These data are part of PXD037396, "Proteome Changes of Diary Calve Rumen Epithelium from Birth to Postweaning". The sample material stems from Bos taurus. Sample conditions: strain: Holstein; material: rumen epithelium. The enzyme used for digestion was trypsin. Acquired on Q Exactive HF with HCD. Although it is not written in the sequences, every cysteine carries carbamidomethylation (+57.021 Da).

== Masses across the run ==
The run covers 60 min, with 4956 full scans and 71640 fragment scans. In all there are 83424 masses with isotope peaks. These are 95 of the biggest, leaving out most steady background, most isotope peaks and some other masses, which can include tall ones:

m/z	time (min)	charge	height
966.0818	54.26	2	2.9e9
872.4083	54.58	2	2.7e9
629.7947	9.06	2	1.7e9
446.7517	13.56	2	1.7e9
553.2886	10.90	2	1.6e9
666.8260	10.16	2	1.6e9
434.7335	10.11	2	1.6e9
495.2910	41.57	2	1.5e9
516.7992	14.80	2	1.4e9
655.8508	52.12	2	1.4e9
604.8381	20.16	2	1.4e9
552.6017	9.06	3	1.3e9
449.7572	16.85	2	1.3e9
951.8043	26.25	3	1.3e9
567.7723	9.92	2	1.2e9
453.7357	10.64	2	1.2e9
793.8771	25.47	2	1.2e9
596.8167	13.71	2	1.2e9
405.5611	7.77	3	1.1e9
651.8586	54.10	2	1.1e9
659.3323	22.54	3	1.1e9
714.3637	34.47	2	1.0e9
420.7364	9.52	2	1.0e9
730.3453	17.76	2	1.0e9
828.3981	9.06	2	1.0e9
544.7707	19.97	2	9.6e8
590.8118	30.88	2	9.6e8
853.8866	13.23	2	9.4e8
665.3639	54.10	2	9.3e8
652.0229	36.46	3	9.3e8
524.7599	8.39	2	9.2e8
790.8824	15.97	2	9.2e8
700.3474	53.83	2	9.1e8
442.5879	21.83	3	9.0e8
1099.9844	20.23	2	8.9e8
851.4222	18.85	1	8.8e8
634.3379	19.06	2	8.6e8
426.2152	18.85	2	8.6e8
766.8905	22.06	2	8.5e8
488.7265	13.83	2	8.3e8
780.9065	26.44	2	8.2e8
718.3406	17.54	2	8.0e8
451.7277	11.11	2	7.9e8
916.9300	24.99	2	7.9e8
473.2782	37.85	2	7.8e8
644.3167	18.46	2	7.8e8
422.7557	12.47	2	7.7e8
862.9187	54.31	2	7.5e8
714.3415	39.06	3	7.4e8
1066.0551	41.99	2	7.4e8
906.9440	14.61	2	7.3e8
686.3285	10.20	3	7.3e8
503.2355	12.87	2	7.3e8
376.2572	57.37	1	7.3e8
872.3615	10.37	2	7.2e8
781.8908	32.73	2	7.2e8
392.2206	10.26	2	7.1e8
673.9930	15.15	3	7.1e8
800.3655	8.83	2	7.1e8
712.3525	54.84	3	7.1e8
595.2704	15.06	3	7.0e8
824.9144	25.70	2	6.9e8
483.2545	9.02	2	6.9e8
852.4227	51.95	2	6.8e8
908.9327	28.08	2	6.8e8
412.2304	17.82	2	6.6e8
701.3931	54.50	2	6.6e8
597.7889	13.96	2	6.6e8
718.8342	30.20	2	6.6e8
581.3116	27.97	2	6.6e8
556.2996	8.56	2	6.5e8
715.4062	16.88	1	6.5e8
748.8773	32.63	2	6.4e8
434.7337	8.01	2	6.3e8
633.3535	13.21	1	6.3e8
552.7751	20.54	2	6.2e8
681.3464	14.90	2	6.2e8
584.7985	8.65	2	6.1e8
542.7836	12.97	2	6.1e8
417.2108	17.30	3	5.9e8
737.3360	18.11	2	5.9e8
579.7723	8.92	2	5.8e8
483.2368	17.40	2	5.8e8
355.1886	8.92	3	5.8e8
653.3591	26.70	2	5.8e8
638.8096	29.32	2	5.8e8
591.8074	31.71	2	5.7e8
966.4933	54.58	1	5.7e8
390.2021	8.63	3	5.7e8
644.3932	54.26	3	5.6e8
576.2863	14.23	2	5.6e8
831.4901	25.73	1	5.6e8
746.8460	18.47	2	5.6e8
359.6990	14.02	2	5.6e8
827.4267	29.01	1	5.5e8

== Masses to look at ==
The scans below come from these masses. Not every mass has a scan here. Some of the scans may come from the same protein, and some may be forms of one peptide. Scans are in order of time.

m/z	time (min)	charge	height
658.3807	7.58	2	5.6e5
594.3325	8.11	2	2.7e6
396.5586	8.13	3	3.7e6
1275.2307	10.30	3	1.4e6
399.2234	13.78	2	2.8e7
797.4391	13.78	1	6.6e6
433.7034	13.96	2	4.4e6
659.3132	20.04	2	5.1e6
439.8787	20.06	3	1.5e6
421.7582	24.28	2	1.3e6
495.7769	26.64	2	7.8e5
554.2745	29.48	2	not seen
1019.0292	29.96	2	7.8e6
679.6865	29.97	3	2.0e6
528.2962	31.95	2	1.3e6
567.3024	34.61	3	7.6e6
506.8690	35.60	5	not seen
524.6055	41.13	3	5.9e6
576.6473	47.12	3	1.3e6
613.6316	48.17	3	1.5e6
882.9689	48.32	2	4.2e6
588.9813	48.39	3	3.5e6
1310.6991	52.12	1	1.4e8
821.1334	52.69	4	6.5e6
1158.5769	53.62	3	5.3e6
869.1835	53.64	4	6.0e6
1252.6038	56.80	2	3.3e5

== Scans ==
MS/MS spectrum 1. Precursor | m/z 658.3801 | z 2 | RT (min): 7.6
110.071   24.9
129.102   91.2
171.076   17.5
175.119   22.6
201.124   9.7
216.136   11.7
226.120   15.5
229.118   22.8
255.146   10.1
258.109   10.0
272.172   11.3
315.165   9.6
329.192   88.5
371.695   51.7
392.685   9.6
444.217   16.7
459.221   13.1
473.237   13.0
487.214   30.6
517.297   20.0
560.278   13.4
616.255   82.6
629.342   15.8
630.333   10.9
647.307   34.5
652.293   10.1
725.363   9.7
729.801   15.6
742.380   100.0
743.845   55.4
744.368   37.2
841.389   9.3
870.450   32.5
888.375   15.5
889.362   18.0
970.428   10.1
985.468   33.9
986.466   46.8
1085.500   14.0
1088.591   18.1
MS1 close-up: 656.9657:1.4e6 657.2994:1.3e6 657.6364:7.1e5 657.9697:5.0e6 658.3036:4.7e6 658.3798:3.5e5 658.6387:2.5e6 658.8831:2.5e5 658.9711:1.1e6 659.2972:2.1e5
Fragment assignments:
mz,ion
129.102,y(1)-H2O
517.297,y(5)
1088.591,y(11)
Best candidate: KVASVDAKPTATK (60%); else KVFSPIRSEPR (20%); else anything else (20%)
Source protein: Histone H1.1 (H1-1, G3N131), if the peptide is right

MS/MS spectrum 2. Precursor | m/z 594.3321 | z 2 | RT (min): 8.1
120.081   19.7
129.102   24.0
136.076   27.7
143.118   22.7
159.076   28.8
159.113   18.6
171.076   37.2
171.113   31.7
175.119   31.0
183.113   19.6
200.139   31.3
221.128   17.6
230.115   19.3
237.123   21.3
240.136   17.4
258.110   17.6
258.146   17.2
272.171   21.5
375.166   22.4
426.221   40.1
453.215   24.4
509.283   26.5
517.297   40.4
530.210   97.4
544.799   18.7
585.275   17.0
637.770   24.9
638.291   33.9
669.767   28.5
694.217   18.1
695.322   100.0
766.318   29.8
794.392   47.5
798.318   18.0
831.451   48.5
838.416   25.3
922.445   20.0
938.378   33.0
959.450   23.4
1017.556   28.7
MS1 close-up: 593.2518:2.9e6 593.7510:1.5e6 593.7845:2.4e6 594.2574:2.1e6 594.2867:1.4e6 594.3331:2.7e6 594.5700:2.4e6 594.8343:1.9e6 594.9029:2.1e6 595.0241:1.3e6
Fragment assignments:
mz,ion
831.451,y(8)
517.297,y(5)
171.113,b(2)
1017.556,y(10)
509.283,y(10)++
129.102,y(1)-H2O
143.118,a(2)
544.799,y(11)++
240.136,b(3)-H2O
258.146,b(3)
Best candidate: VASVDAKPTATK (90%)
Source protein: Histone H1.1 (H1-1, G3N131)

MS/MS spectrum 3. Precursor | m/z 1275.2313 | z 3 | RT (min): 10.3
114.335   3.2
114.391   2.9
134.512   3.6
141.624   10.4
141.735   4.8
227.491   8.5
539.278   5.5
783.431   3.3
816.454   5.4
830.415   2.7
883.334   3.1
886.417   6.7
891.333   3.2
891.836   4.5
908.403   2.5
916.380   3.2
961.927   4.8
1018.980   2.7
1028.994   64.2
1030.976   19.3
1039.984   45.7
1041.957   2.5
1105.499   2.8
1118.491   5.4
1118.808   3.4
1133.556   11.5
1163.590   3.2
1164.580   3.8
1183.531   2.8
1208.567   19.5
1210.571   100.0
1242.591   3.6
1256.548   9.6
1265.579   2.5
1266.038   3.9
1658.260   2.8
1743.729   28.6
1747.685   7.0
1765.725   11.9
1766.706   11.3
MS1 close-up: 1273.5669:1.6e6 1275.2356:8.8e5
Fragment assignments: -
Best candidate: no reliable match

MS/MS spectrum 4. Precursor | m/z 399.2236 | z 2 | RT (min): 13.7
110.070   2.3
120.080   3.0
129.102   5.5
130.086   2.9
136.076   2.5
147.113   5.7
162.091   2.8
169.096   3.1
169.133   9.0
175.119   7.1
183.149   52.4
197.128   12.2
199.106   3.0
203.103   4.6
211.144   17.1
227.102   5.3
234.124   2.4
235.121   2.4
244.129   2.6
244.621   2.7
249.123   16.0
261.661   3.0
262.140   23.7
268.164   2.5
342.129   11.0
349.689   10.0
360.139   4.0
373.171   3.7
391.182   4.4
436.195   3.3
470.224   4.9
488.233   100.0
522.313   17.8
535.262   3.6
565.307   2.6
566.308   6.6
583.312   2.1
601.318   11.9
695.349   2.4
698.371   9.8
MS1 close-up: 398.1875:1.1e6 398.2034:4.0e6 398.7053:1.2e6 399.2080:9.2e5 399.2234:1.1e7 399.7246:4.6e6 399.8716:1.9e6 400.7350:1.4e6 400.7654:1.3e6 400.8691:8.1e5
Fragment assignments:
mz,ion
488.233,y(4)
183.149,PI-CO internal
262.140,y(2)
211.144,PI internal
197.128,b(2)
601.318,y(5)
342.129,PED internal
349.689,y(6)++
698.371,y(6)
169.133,a(2)
147.113,y(1)
129.102,y(1)-H2O
227.102,PE internal
470.224,y(4)-H2O
391.182,y(3)
373.171,y(3)-H2O
199.106,PE-CO internal
130.086,y(1)-NH3
244.621,y(4)++
244.129,y(2)-H2O
583.312,y(5)-H2O
Best candidate: VPIPEDK (99%)
Source protein: ATP synthase peripheral stalk subunit d, mitochondrial (ATP5PD, P13620)

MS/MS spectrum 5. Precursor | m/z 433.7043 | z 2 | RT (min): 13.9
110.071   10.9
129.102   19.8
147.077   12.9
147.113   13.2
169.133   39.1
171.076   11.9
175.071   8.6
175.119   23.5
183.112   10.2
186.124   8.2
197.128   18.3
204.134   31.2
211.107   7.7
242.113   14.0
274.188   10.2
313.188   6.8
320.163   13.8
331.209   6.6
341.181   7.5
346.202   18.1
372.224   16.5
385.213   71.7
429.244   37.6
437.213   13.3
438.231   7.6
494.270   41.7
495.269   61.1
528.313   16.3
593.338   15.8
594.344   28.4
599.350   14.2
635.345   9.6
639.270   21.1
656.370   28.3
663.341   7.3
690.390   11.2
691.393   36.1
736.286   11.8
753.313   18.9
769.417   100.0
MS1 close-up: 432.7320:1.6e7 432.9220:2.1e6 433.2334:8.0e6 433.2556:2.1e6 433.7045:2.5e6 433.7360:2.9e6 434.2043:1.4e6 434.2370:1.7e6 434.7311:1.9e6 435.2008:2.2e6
Fragment assignments:
mz,ion
175.119,y(1)
639.270,y(5)
753.313,y(6)
437.213,y(3)
736.286,y(6)-NH3
211.107,b(2)-NH3
Best candidate: LNSDFDR (90%)
Source protein: Malic enzyme (ME1, A0A3Q1MWC7)
Probably mixed in: SSPVYVGR/2 at m/z 432.73, with b(2) 175.071, y(3) 331.209, y(4) 494.270, y(5) 593.338, y(6) 690.390

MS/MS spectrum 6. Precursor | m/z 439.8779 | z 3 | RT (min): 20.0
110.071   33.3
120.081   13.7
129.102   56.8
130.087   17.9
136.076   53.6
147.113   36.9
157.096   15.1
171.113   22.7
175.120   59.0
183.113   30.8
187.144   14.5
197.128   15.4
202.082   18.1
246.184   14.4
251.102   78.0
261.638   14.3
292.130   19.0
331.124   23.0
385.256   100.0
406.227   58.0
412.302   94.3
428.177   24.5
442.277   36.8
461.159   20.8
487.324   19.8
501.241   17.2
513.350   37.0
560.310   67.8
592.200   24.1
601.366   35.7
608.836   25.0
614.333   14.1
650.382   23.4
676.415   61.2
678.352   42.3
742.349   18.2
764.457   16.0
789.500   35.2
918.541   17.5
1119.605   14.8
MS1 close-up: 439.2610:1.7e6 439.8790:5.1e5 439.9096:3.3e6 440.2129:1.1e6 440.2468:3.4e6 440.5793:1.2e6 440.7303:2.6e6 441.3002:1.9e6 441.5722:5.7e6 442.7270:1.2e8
Fragment assignments:
mz,ion
175.120,y(1)
136.076,immonium Y
442.277,y(4)
110.071,immonium H
592.200,b(4)
461.159,b(3)
Best candidate: HYCMVANPVAR (90%)
Source protein: Major vault protein (MVP, Q3SYU9)
Probably mixed in: TPSNELYKPLR/3 at m/z 439.91, with y(3) 385.256, y(4) 513.350, y(5) 676.415, y(6) 789.500, y(7) 918.541

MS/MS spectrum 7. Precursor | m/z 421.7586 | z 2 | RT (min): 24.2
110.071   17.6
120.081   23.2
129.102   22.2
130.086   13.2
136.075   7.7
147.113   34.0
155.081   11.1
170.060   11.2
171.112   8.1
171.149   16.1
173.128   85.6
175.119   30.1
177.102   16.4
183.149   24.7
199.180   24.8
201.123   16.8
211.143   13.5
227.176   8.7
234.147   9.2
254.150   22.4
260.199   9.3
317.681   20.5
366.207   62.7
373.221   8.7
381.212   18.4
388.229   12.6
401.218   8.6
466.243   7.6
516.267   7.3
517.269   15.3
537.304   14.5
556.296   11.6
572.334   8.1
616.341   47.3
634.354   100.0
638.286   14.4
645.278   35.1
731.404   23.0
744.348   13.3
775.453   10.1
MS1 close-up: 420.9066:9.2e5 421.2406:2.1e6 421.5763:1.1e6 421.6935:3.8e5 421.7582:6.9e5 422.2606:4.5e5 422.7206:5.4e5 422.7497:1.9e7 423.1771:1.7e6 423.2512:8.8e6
Fragment assignments:
mz,ion
616.341,y(6)
175.119,y(1)
199.180,a(2)
517.269,y(5)
388.229,y(4)
227.176,b(2)
Best candidate: LIVEVGGR (98%)
Source protein: Large ribosomal subunit protein uL16m (MRPL16, Q3T0J3)
Probably mixed in: IPPGVFSK/2 at m/z 422.75, with y(1) 147.113, b(2) 211.143, y(2) 234.147, y(3) 381.212, y(5) 537.304, y(6) 634.354, y(7) 731.404

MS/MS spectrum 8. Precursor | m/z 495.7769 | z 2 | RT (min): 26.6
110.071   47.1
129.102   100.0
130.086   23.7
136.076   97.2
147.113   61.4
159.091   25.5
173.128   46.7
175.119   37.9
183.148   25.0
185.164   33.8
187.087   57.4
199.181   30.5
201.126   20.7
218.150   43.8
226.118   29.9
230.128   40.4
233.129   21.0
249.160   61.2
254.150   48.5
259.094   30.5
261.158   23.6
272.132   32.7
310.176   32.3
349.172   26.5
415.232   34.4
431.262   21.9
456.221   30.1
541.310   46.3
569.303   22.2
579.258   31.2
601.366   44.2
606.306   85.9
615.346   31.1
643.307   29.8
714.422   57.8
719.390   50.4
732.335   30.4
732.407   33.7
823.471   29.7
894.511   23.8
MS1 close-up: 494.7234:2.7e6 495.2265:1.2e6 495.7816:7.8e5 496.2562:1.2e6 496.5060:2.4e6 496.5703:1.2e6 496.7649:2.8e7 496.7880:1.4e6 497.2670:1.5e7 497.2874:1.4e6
Fragment assignments:
mz,ion
129.102,y(1)-H2O
606.306,y(6)
147.113,y(1)
719.390,y(7)
254.150,b(3)-H2O
349.172,y(3)
130.086,y(1)-NH3
Best candidate: ASLISAVSDK (90%)
Source protein: Tumor susceptibility 101 (TSG101, A0AAA9SNC1)

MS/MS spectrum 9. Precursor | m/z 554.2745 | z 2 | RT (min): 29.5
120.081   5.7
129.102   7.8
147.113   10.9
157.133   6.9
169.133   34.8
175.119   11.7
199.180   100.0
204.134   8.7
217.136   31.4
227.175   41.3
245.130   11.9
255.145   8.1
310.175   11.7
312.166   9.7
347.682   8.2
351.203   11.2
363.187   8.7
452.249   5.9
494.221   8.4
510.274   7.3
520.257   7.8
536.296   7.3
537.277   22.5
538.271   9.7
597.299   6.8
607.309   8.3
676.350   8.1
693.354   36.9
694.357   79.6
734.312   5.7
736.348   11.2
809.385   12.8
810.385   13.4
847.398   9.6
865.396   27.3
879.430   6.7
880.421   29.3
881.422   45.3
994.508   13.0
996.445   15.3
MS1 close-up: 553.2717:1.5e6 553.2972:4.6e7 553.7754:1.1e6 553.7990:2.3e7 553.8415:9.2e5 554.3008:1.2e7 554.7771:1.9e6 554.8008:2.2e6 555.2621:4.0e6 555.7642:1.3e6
Fragment assignments:
mz,ion
147.113,y(1)
847.398,b(8)
204.134,y(2)
129.102,y(1)-H2O
Best candidate: KGMGQR(cit)MGGGK (25%); else KGMGQ(deam)RMGGGK (10%); else anything else (65%)
Source protein: Large ribosomal subunit protein uL16m (MRPL16, Q3T0J3), if the peptide is right

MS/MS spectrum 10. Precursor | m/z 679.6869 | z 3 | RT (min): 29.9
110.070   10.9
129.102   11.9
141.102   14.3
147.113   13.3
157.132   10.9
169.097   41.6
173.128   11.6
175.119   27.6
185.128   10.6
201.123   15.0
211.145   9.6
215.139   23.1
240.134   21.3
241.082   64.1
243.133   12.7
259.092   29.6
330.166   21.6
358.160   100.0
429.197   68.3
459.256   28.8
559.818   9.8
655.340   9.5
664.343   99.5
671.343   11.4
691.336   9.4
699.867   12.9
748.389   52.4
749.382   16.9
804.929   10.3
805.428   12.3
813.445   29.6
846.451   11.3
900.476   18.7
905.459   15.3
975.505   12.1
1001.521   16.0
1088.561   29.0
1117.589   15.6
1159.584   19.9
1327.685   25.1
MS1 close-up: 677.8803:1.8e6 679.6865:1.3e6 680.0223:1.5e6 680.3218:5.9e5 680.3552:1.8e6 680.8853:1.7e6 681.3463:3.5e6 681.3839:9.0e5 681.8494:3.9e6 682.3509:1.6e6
Fragment assignments:
mz,ion
358.160,b(3)
664.343,y(14)++
429.197,b(4)
241.082,b(2)-H2O
748.389,y(16)++
169.097,PA internal
259.092,b(2)
813.445,y(8)
1088.561,y(11)
459.256,y(5)
1327.685,y(14)
330.166,a(3)
240.134,APA internal
1159.584,y(12)
900.476,y(9)
1001.521,y(10)
141.102,PA-CO internal
147.113,y(1)
699.867,y(15)++
805.428,y(17)++ isotope
129.102,y(1)-H2O
157.132,AL-CO internal
185.128,AL internal
804.929,y(17)++
211.145,LP internal
655.340,y(14)-H2O++
Best candidate: (ac)-SEVALPAPAASTSPEKPSAGK (99%)
Source protein: Histone H1.1 (H1-1, G3N131)

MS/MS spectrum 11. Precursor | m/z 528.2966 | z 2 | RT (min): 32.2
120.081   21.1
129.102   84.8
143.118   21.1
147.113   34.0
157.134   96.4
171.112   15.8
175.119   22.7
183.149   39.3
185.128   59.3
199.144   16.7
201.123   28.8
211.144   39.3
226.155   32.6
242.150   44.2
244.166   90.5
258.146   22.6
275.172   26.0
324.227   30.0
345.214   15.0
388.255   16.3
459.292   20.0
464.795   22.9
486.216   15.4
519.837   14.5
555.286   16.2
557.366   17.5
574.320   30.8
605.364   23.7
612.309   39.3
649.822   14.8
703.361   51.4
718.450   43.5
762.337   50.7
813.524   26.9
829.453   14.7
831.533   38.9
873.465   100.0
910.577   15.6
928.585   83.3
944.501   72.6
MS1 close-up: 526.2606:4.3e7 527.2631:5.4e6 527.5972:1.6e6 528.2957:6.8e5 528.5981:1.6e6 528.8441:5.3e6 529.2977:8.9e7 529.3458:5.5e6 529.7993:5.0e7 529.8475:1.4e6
Fragment assignments: -
Best candidate: none found
Several fragments fit a peptide of similar m/z: KPLIIFTPK/2 at m/z 528.84, with y(1) 147.113, b(2) 226.155, y(2) 244.166, y(3) 345.214, y(5) 605.364, y(6) 718.450, b(7) 813.524, y(7) 831.533, b(8) 910.577, y(8) 928.585

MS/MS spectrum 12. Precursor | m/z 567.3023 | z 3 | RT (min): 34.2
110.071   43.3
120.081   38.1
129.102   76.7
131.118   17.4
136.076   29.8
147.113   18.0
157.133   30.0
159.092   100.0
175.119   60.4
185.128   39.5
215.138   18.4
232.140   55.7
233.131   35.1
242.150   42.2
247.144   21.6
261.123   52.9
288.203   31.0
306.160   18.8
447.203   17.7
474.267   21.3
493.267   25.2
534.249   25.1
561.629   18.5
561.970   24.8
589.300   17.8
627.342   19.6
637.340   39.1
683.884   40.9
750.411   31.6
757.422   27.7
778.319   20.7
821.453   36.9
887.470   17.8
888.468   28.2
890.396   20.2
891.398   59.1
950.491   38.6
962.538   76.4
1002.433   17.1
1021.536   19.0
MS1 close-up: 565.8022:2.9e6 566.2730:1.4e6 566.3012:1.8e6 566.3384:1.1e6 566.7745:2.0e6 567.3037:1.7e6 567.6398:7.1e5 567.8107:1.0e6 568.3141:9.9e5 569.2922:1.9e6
Fragment assignments:
mz,ion
159.092,immonium W
962.538,y(8)
110.071,immonium H
136.076,immonium Y
561.629,precursor-NH3+++
215.138,y(2)-H2O
447.203,PYW internal
Best candidate: KYPYWPHRPIETL (60%); else LSEENRLLRDEGLR (15%); else anything else (25%)
Source protein: ATP synthase peripheral stalk subunit d, mitochondrial (ATP5PD, P13620), if the peptide is right

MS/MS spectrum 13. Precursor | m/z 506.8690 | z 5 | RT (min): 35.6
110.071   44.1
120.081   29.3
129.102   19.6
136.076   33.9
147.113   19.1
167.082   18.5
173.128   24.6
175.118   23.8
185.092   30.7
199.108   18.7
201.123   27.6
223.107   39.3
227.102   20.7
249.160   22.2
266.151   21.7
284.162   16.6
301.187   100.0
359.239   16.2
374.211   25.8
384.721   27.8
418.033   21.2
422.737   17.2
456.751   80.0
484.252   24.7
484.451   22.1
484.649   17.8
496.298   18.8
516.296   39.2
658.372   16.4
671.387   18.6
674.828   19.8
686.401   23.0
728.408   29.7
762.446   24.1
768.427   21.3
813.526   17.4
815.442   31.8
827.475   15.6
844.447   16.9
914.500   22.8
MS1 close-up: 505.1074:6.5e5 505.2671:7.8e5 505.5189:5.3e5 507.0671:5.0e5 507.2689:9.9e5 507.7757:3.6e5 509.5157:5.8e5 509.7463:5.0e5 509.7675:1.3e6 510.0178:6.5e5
Fragment assignments:
mz,ion
110.071,immonium H
120.081,immonium F
484.252,y(22)^5
175.118,y(1)
484.451,y(22)^5 isotope
674.828,y(12)++
496.298,y(4)
484.649,y(22)^5 2nd isotope
359.239,y(3)
Best candidate: LPEGLRPPPPQPHDMGPAFHLAR (60%); else anything else (40%)
Source protein: Homeobox protein (PITX1, A0AAA9T6E0), if the peptide is right

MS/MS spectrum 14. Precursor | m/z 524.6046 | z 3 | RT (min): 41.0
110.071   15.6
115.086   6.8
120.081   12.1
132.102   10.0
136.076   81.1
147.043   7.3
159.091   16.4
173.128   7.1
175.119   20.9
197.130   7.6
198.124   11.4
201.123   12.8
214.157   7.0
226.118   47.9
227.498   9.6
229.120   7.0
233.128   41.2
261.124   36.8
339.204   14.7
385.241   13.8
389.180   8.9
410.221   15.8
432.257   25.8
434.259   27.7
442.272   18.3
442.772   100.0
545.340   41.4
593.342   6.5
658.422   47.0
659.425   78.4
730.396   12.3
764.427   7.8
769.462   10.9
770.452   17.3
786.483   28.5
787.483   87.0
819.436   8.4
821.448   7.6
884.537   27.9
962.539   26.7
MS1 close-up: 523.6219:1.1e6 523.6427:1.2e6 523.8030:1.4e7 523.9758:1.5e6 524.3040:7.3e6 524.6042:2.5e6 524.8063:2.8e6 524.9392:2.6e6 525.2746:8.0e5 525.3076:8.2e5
Fragment assignments:
mz,ion
136.076,immonium Y
233.128,a(2)
261.124,b(2)
962.539,y(8)
159.091,immonium W
110.071,immonium H
730.396,PHRPIE internal
132.102,y(1)
Best candidate: YPYWPHRPIETL (90%)
Source protein: ATP synthase peripheral stalk subunit d, mitochondrial (ATP5PD, P13620)
Probably mixed in: YPQLLSGIR/2 at m/z 523.80, with y(1) 175.119, b(3) 389.180, y(4) 432.257, y(5) 545.340, y(6) 658.422, y(7) 786.483

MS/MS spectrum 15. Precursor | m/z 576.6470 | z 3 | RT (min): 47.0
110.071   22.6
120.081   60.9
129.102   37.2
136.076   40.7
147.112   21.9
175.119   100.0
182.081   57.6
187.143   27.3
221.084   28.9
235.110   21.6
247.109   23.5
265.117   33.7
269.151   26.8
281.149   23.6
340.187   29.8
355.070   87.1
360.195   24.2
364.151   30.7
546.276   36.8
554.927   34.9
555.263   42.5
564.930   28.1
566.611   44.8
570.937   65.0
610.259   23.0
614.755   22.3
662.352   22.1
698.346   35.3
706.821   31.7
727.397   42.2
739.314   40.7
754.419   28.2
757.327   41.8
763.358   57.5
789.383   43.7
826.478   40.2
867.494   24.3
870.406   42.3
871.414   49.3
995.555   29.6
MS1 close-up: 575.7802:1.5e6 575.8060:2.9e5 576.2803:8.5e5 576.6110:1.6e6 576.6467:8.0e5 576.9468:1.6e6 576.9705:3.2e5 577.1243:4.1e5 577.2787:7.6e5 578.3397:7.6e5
Fragment assignments:
mz,ion
120.081,b(2)-H2O++
789.383,y(6)
727.397,b(6)
826.478,b(7)
129.102,y(1)-H2O
110.071,immonium H
147.112,y(1)
Best candidate: KQELLDVLTEHFQK (90%)
Source protein: X-ray repair cross-complementing protein 6 (XRCC6, F1MMD5)

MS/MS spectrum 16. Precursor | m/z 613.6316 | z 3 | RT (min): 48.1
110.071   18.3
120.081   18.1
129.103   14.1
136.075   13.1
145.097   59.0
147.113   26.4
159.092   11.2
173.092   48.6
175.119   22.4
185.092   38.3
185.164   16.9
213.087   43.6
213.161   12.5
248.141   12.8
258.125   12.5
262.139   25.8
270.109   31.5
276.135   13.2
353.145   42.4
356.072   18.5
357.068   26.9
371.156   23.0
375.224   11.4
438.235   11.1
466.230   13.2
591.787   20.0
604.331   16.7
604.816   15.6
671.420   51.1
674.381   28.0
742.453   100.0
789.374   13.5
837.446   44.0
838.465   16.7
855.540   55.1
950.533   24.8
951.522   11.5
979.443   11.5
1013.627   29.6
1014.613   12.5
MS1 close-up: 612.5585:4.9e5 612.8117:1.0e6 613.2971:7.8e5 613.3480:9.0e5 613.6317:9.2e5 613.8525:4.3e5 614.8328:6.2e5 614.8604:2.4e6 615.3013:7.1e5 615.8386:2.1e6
Fragment assignments: -
Best candidate: no peptide assigned

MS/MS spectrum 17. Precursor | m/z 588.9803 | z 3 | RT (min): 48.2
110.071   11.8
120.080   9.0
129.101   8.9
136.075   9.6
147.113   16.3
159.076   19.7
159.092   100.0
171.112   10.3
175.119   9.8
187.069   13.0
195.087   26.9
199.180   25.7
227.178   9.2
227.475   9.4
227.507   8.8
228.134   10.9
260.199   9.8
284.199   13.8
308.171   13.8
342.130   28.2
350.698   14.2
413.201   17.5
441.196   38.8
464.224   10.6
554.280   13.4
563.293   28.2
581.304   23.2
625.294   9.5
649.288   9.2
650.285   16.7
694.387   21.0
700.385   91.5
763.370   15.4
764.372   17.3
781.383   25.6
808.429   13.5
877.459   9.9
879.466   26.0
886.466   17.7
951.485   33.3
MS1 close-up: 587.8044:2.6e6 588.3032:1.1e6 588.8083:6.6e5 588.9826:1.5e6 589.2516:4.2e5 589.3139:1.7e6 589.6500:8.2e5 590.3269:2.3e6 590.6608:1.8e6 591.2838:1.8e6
Fragment assignments:
mz,ion
159.092,immonium W
700.385,y(6)
441.196,PEDV internal
563.293,b(6)-H2O
342.130,PED internal
195.087,b(2)
879.466,b(9)
581.304,b(6)
694.387,b(7)
886.466,y(7)
147.113,y(1)
350.698,y(6)++
308.171,b(3)
808.429,b(8)
554.280,PEDVI internal
110.071,immonium H
228.134,LN internal
464.224,b(5)-H2O
260.199,y(2)
129.101,y(1)-H2O
Best candidate: GHISSVLNAWPEDVIK (99%)
Source protein: Malic enzyme (ME1, A0A3Q1MWC7)

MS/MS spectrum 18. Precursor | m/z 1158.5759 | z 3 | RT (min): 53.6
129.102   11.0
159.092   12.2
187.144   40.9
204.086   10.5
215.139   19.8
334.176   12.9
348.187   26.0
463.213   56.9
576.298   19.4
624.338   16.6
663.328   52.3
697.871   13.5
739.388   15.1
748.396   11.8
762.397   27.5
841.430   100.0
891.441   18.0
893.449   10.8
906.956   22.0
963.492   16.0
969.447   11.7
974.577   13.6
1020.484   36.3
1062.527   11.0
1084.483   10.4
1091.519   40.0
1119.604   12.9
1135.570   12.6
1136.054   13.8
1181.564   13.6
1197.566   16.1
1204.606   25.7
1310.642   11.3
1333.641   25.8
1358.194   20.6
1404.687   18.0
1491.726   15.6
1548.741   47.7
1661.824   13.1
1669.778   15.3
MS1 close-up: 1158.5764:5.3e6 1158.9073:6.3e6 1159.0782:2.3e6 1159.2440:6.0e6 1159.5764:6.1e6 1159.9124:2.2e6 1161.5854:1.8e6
Fragment assignments:
mz,ion
841.430,b(16)++
463.213,y(5)
663.328,y(7)
1548.741,y(16)
187.144,a(2)
1091.519,y(11)
1020.484,y(10)
762.397,y(8)
348.187,y(4)
1333.641,y(13)
1204.606,y(12)
906.956,b(17)++
215.139,b(2)
576.298,y(6)
1404.687,y(14)
891.441,y(9)
624.338,b(12)++
963.492,b(18)++
1491.726,y(15)
739.388,b(14)-H2O++
697.871,b(13)++
1661.824,y(17)
1119.604,b(11)
1135.570,b(22)++
748.396,b(14)++
1062.527,b(21)-NH3++
129.102,y(1)-H2O
Best candidate: TIGTKPVAHVDQFTADMLGSAELAEEVSLN(deam)GSGK (98%)
Source protein: T-complex protein 1 subunit delta (CCT4, Q2T9X2)

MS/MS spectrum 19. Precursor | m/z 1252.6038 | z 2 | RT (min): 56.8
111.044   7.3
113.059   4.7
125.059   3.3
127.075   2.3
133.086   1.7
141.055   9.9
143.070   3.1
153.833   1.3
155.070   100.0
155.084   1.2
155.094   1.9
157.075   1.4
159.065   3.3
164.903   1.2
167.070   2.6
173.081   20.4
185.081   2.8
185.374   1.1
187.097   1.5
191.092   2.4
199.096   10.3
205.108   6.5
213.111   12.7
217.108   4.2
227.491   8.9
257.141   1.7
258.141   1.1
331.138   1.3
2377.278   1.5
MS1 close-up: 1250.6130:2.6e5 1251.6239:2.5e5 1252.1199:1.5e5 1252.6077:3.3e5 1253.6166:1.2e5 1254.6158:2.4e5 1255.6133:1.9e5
Fragment assignments: -
Best candidate: none found

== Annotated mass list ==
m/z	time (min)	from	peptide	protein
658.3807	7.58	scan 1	KVASVDAKPTATK (uncertain)	H1-1, if the peptide is right
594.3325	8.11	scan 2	VASVDAKPTATK	H1-1
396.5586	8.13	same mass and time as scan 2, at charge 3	VASVDAKPTATK	H1-1
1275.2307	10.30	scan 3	no label	-
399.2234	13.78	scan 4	VPIPEDK	ATP5PD
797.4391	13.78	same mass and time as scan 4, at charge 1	VPIPEDK	ATP5PD
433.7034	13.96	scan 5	LNSDFDR	ME1
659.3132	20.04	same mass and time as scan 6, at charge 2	HYCMVANPVAR	MVP
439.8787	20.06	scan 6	HYCMVANPVAR	MVP
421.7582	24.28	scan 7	LIVEVGGR	MRPL16
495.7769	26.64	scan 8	ASLISAVSDK	TSG101
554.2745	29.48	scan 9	KGMGQR(cit)MGGGK (only a guess)	MRPL16, if the peptide is right
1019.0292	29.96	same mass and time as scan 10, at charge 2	(ac)-SEVALPAPAASTSPEKPSAGK	H1-1
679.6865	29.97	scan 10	(ac)-SEVALPAPAASTSPEKPSAGK	H1-1
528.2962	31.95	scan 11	no label	-
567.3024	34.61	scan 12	KYPYWPHRPIETL (uncertain)	ATP5PD, if the peptide is right
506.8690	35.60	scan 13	LPEGLRPPPPQPHDMGPAFHLAR (uncertain)	PITX1, if the peptide is right
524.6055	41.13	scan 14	YPYWPHRPIETL	ATP5PD
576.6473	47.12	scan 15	KQELLDVLTEHFQK	XRCC6
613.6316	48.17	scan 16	no label	-
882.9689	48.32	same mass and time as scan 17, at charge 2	GHISSVLNAWPEDVIK	ME1
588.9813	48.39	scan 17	GHISSVLNAWPEDVIK	ME1
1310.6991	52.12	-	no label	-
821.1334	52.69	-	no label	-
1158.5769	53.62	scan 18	TIGTKPVAHVDQFTADMLGSAELAEEVSLN(deam)GSGK	CCT4
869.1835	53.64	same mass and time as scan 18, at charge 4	TIGTKPVAHVDQFTADMLGSAELAEEVSLN(deam)GSGK	CCT4
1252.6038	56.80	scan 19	no label	-

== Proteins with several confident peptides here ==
- Scans 2 and 10: 2 peptides of Histone H1.1 (H1-1, G3N131). These scans cover residues 2-22 and 114-125 of its 218 residues. Scan 1 may belong here too.
- Scans 4 and 14: 2 peptides of ATP synthase peripheral stalk subunit d, mitochondrial (ATP5PD, P13620). These scans cover residues 79-85 and 150-161 of its 161 residues. Scan 12 may belong here too.
- Scans 5 and 17: 2 peptides of Malic enzyme (ME1, A0A3Q1MWC7). These scans cover residues 62-68 and 128-143 of its 568 residues.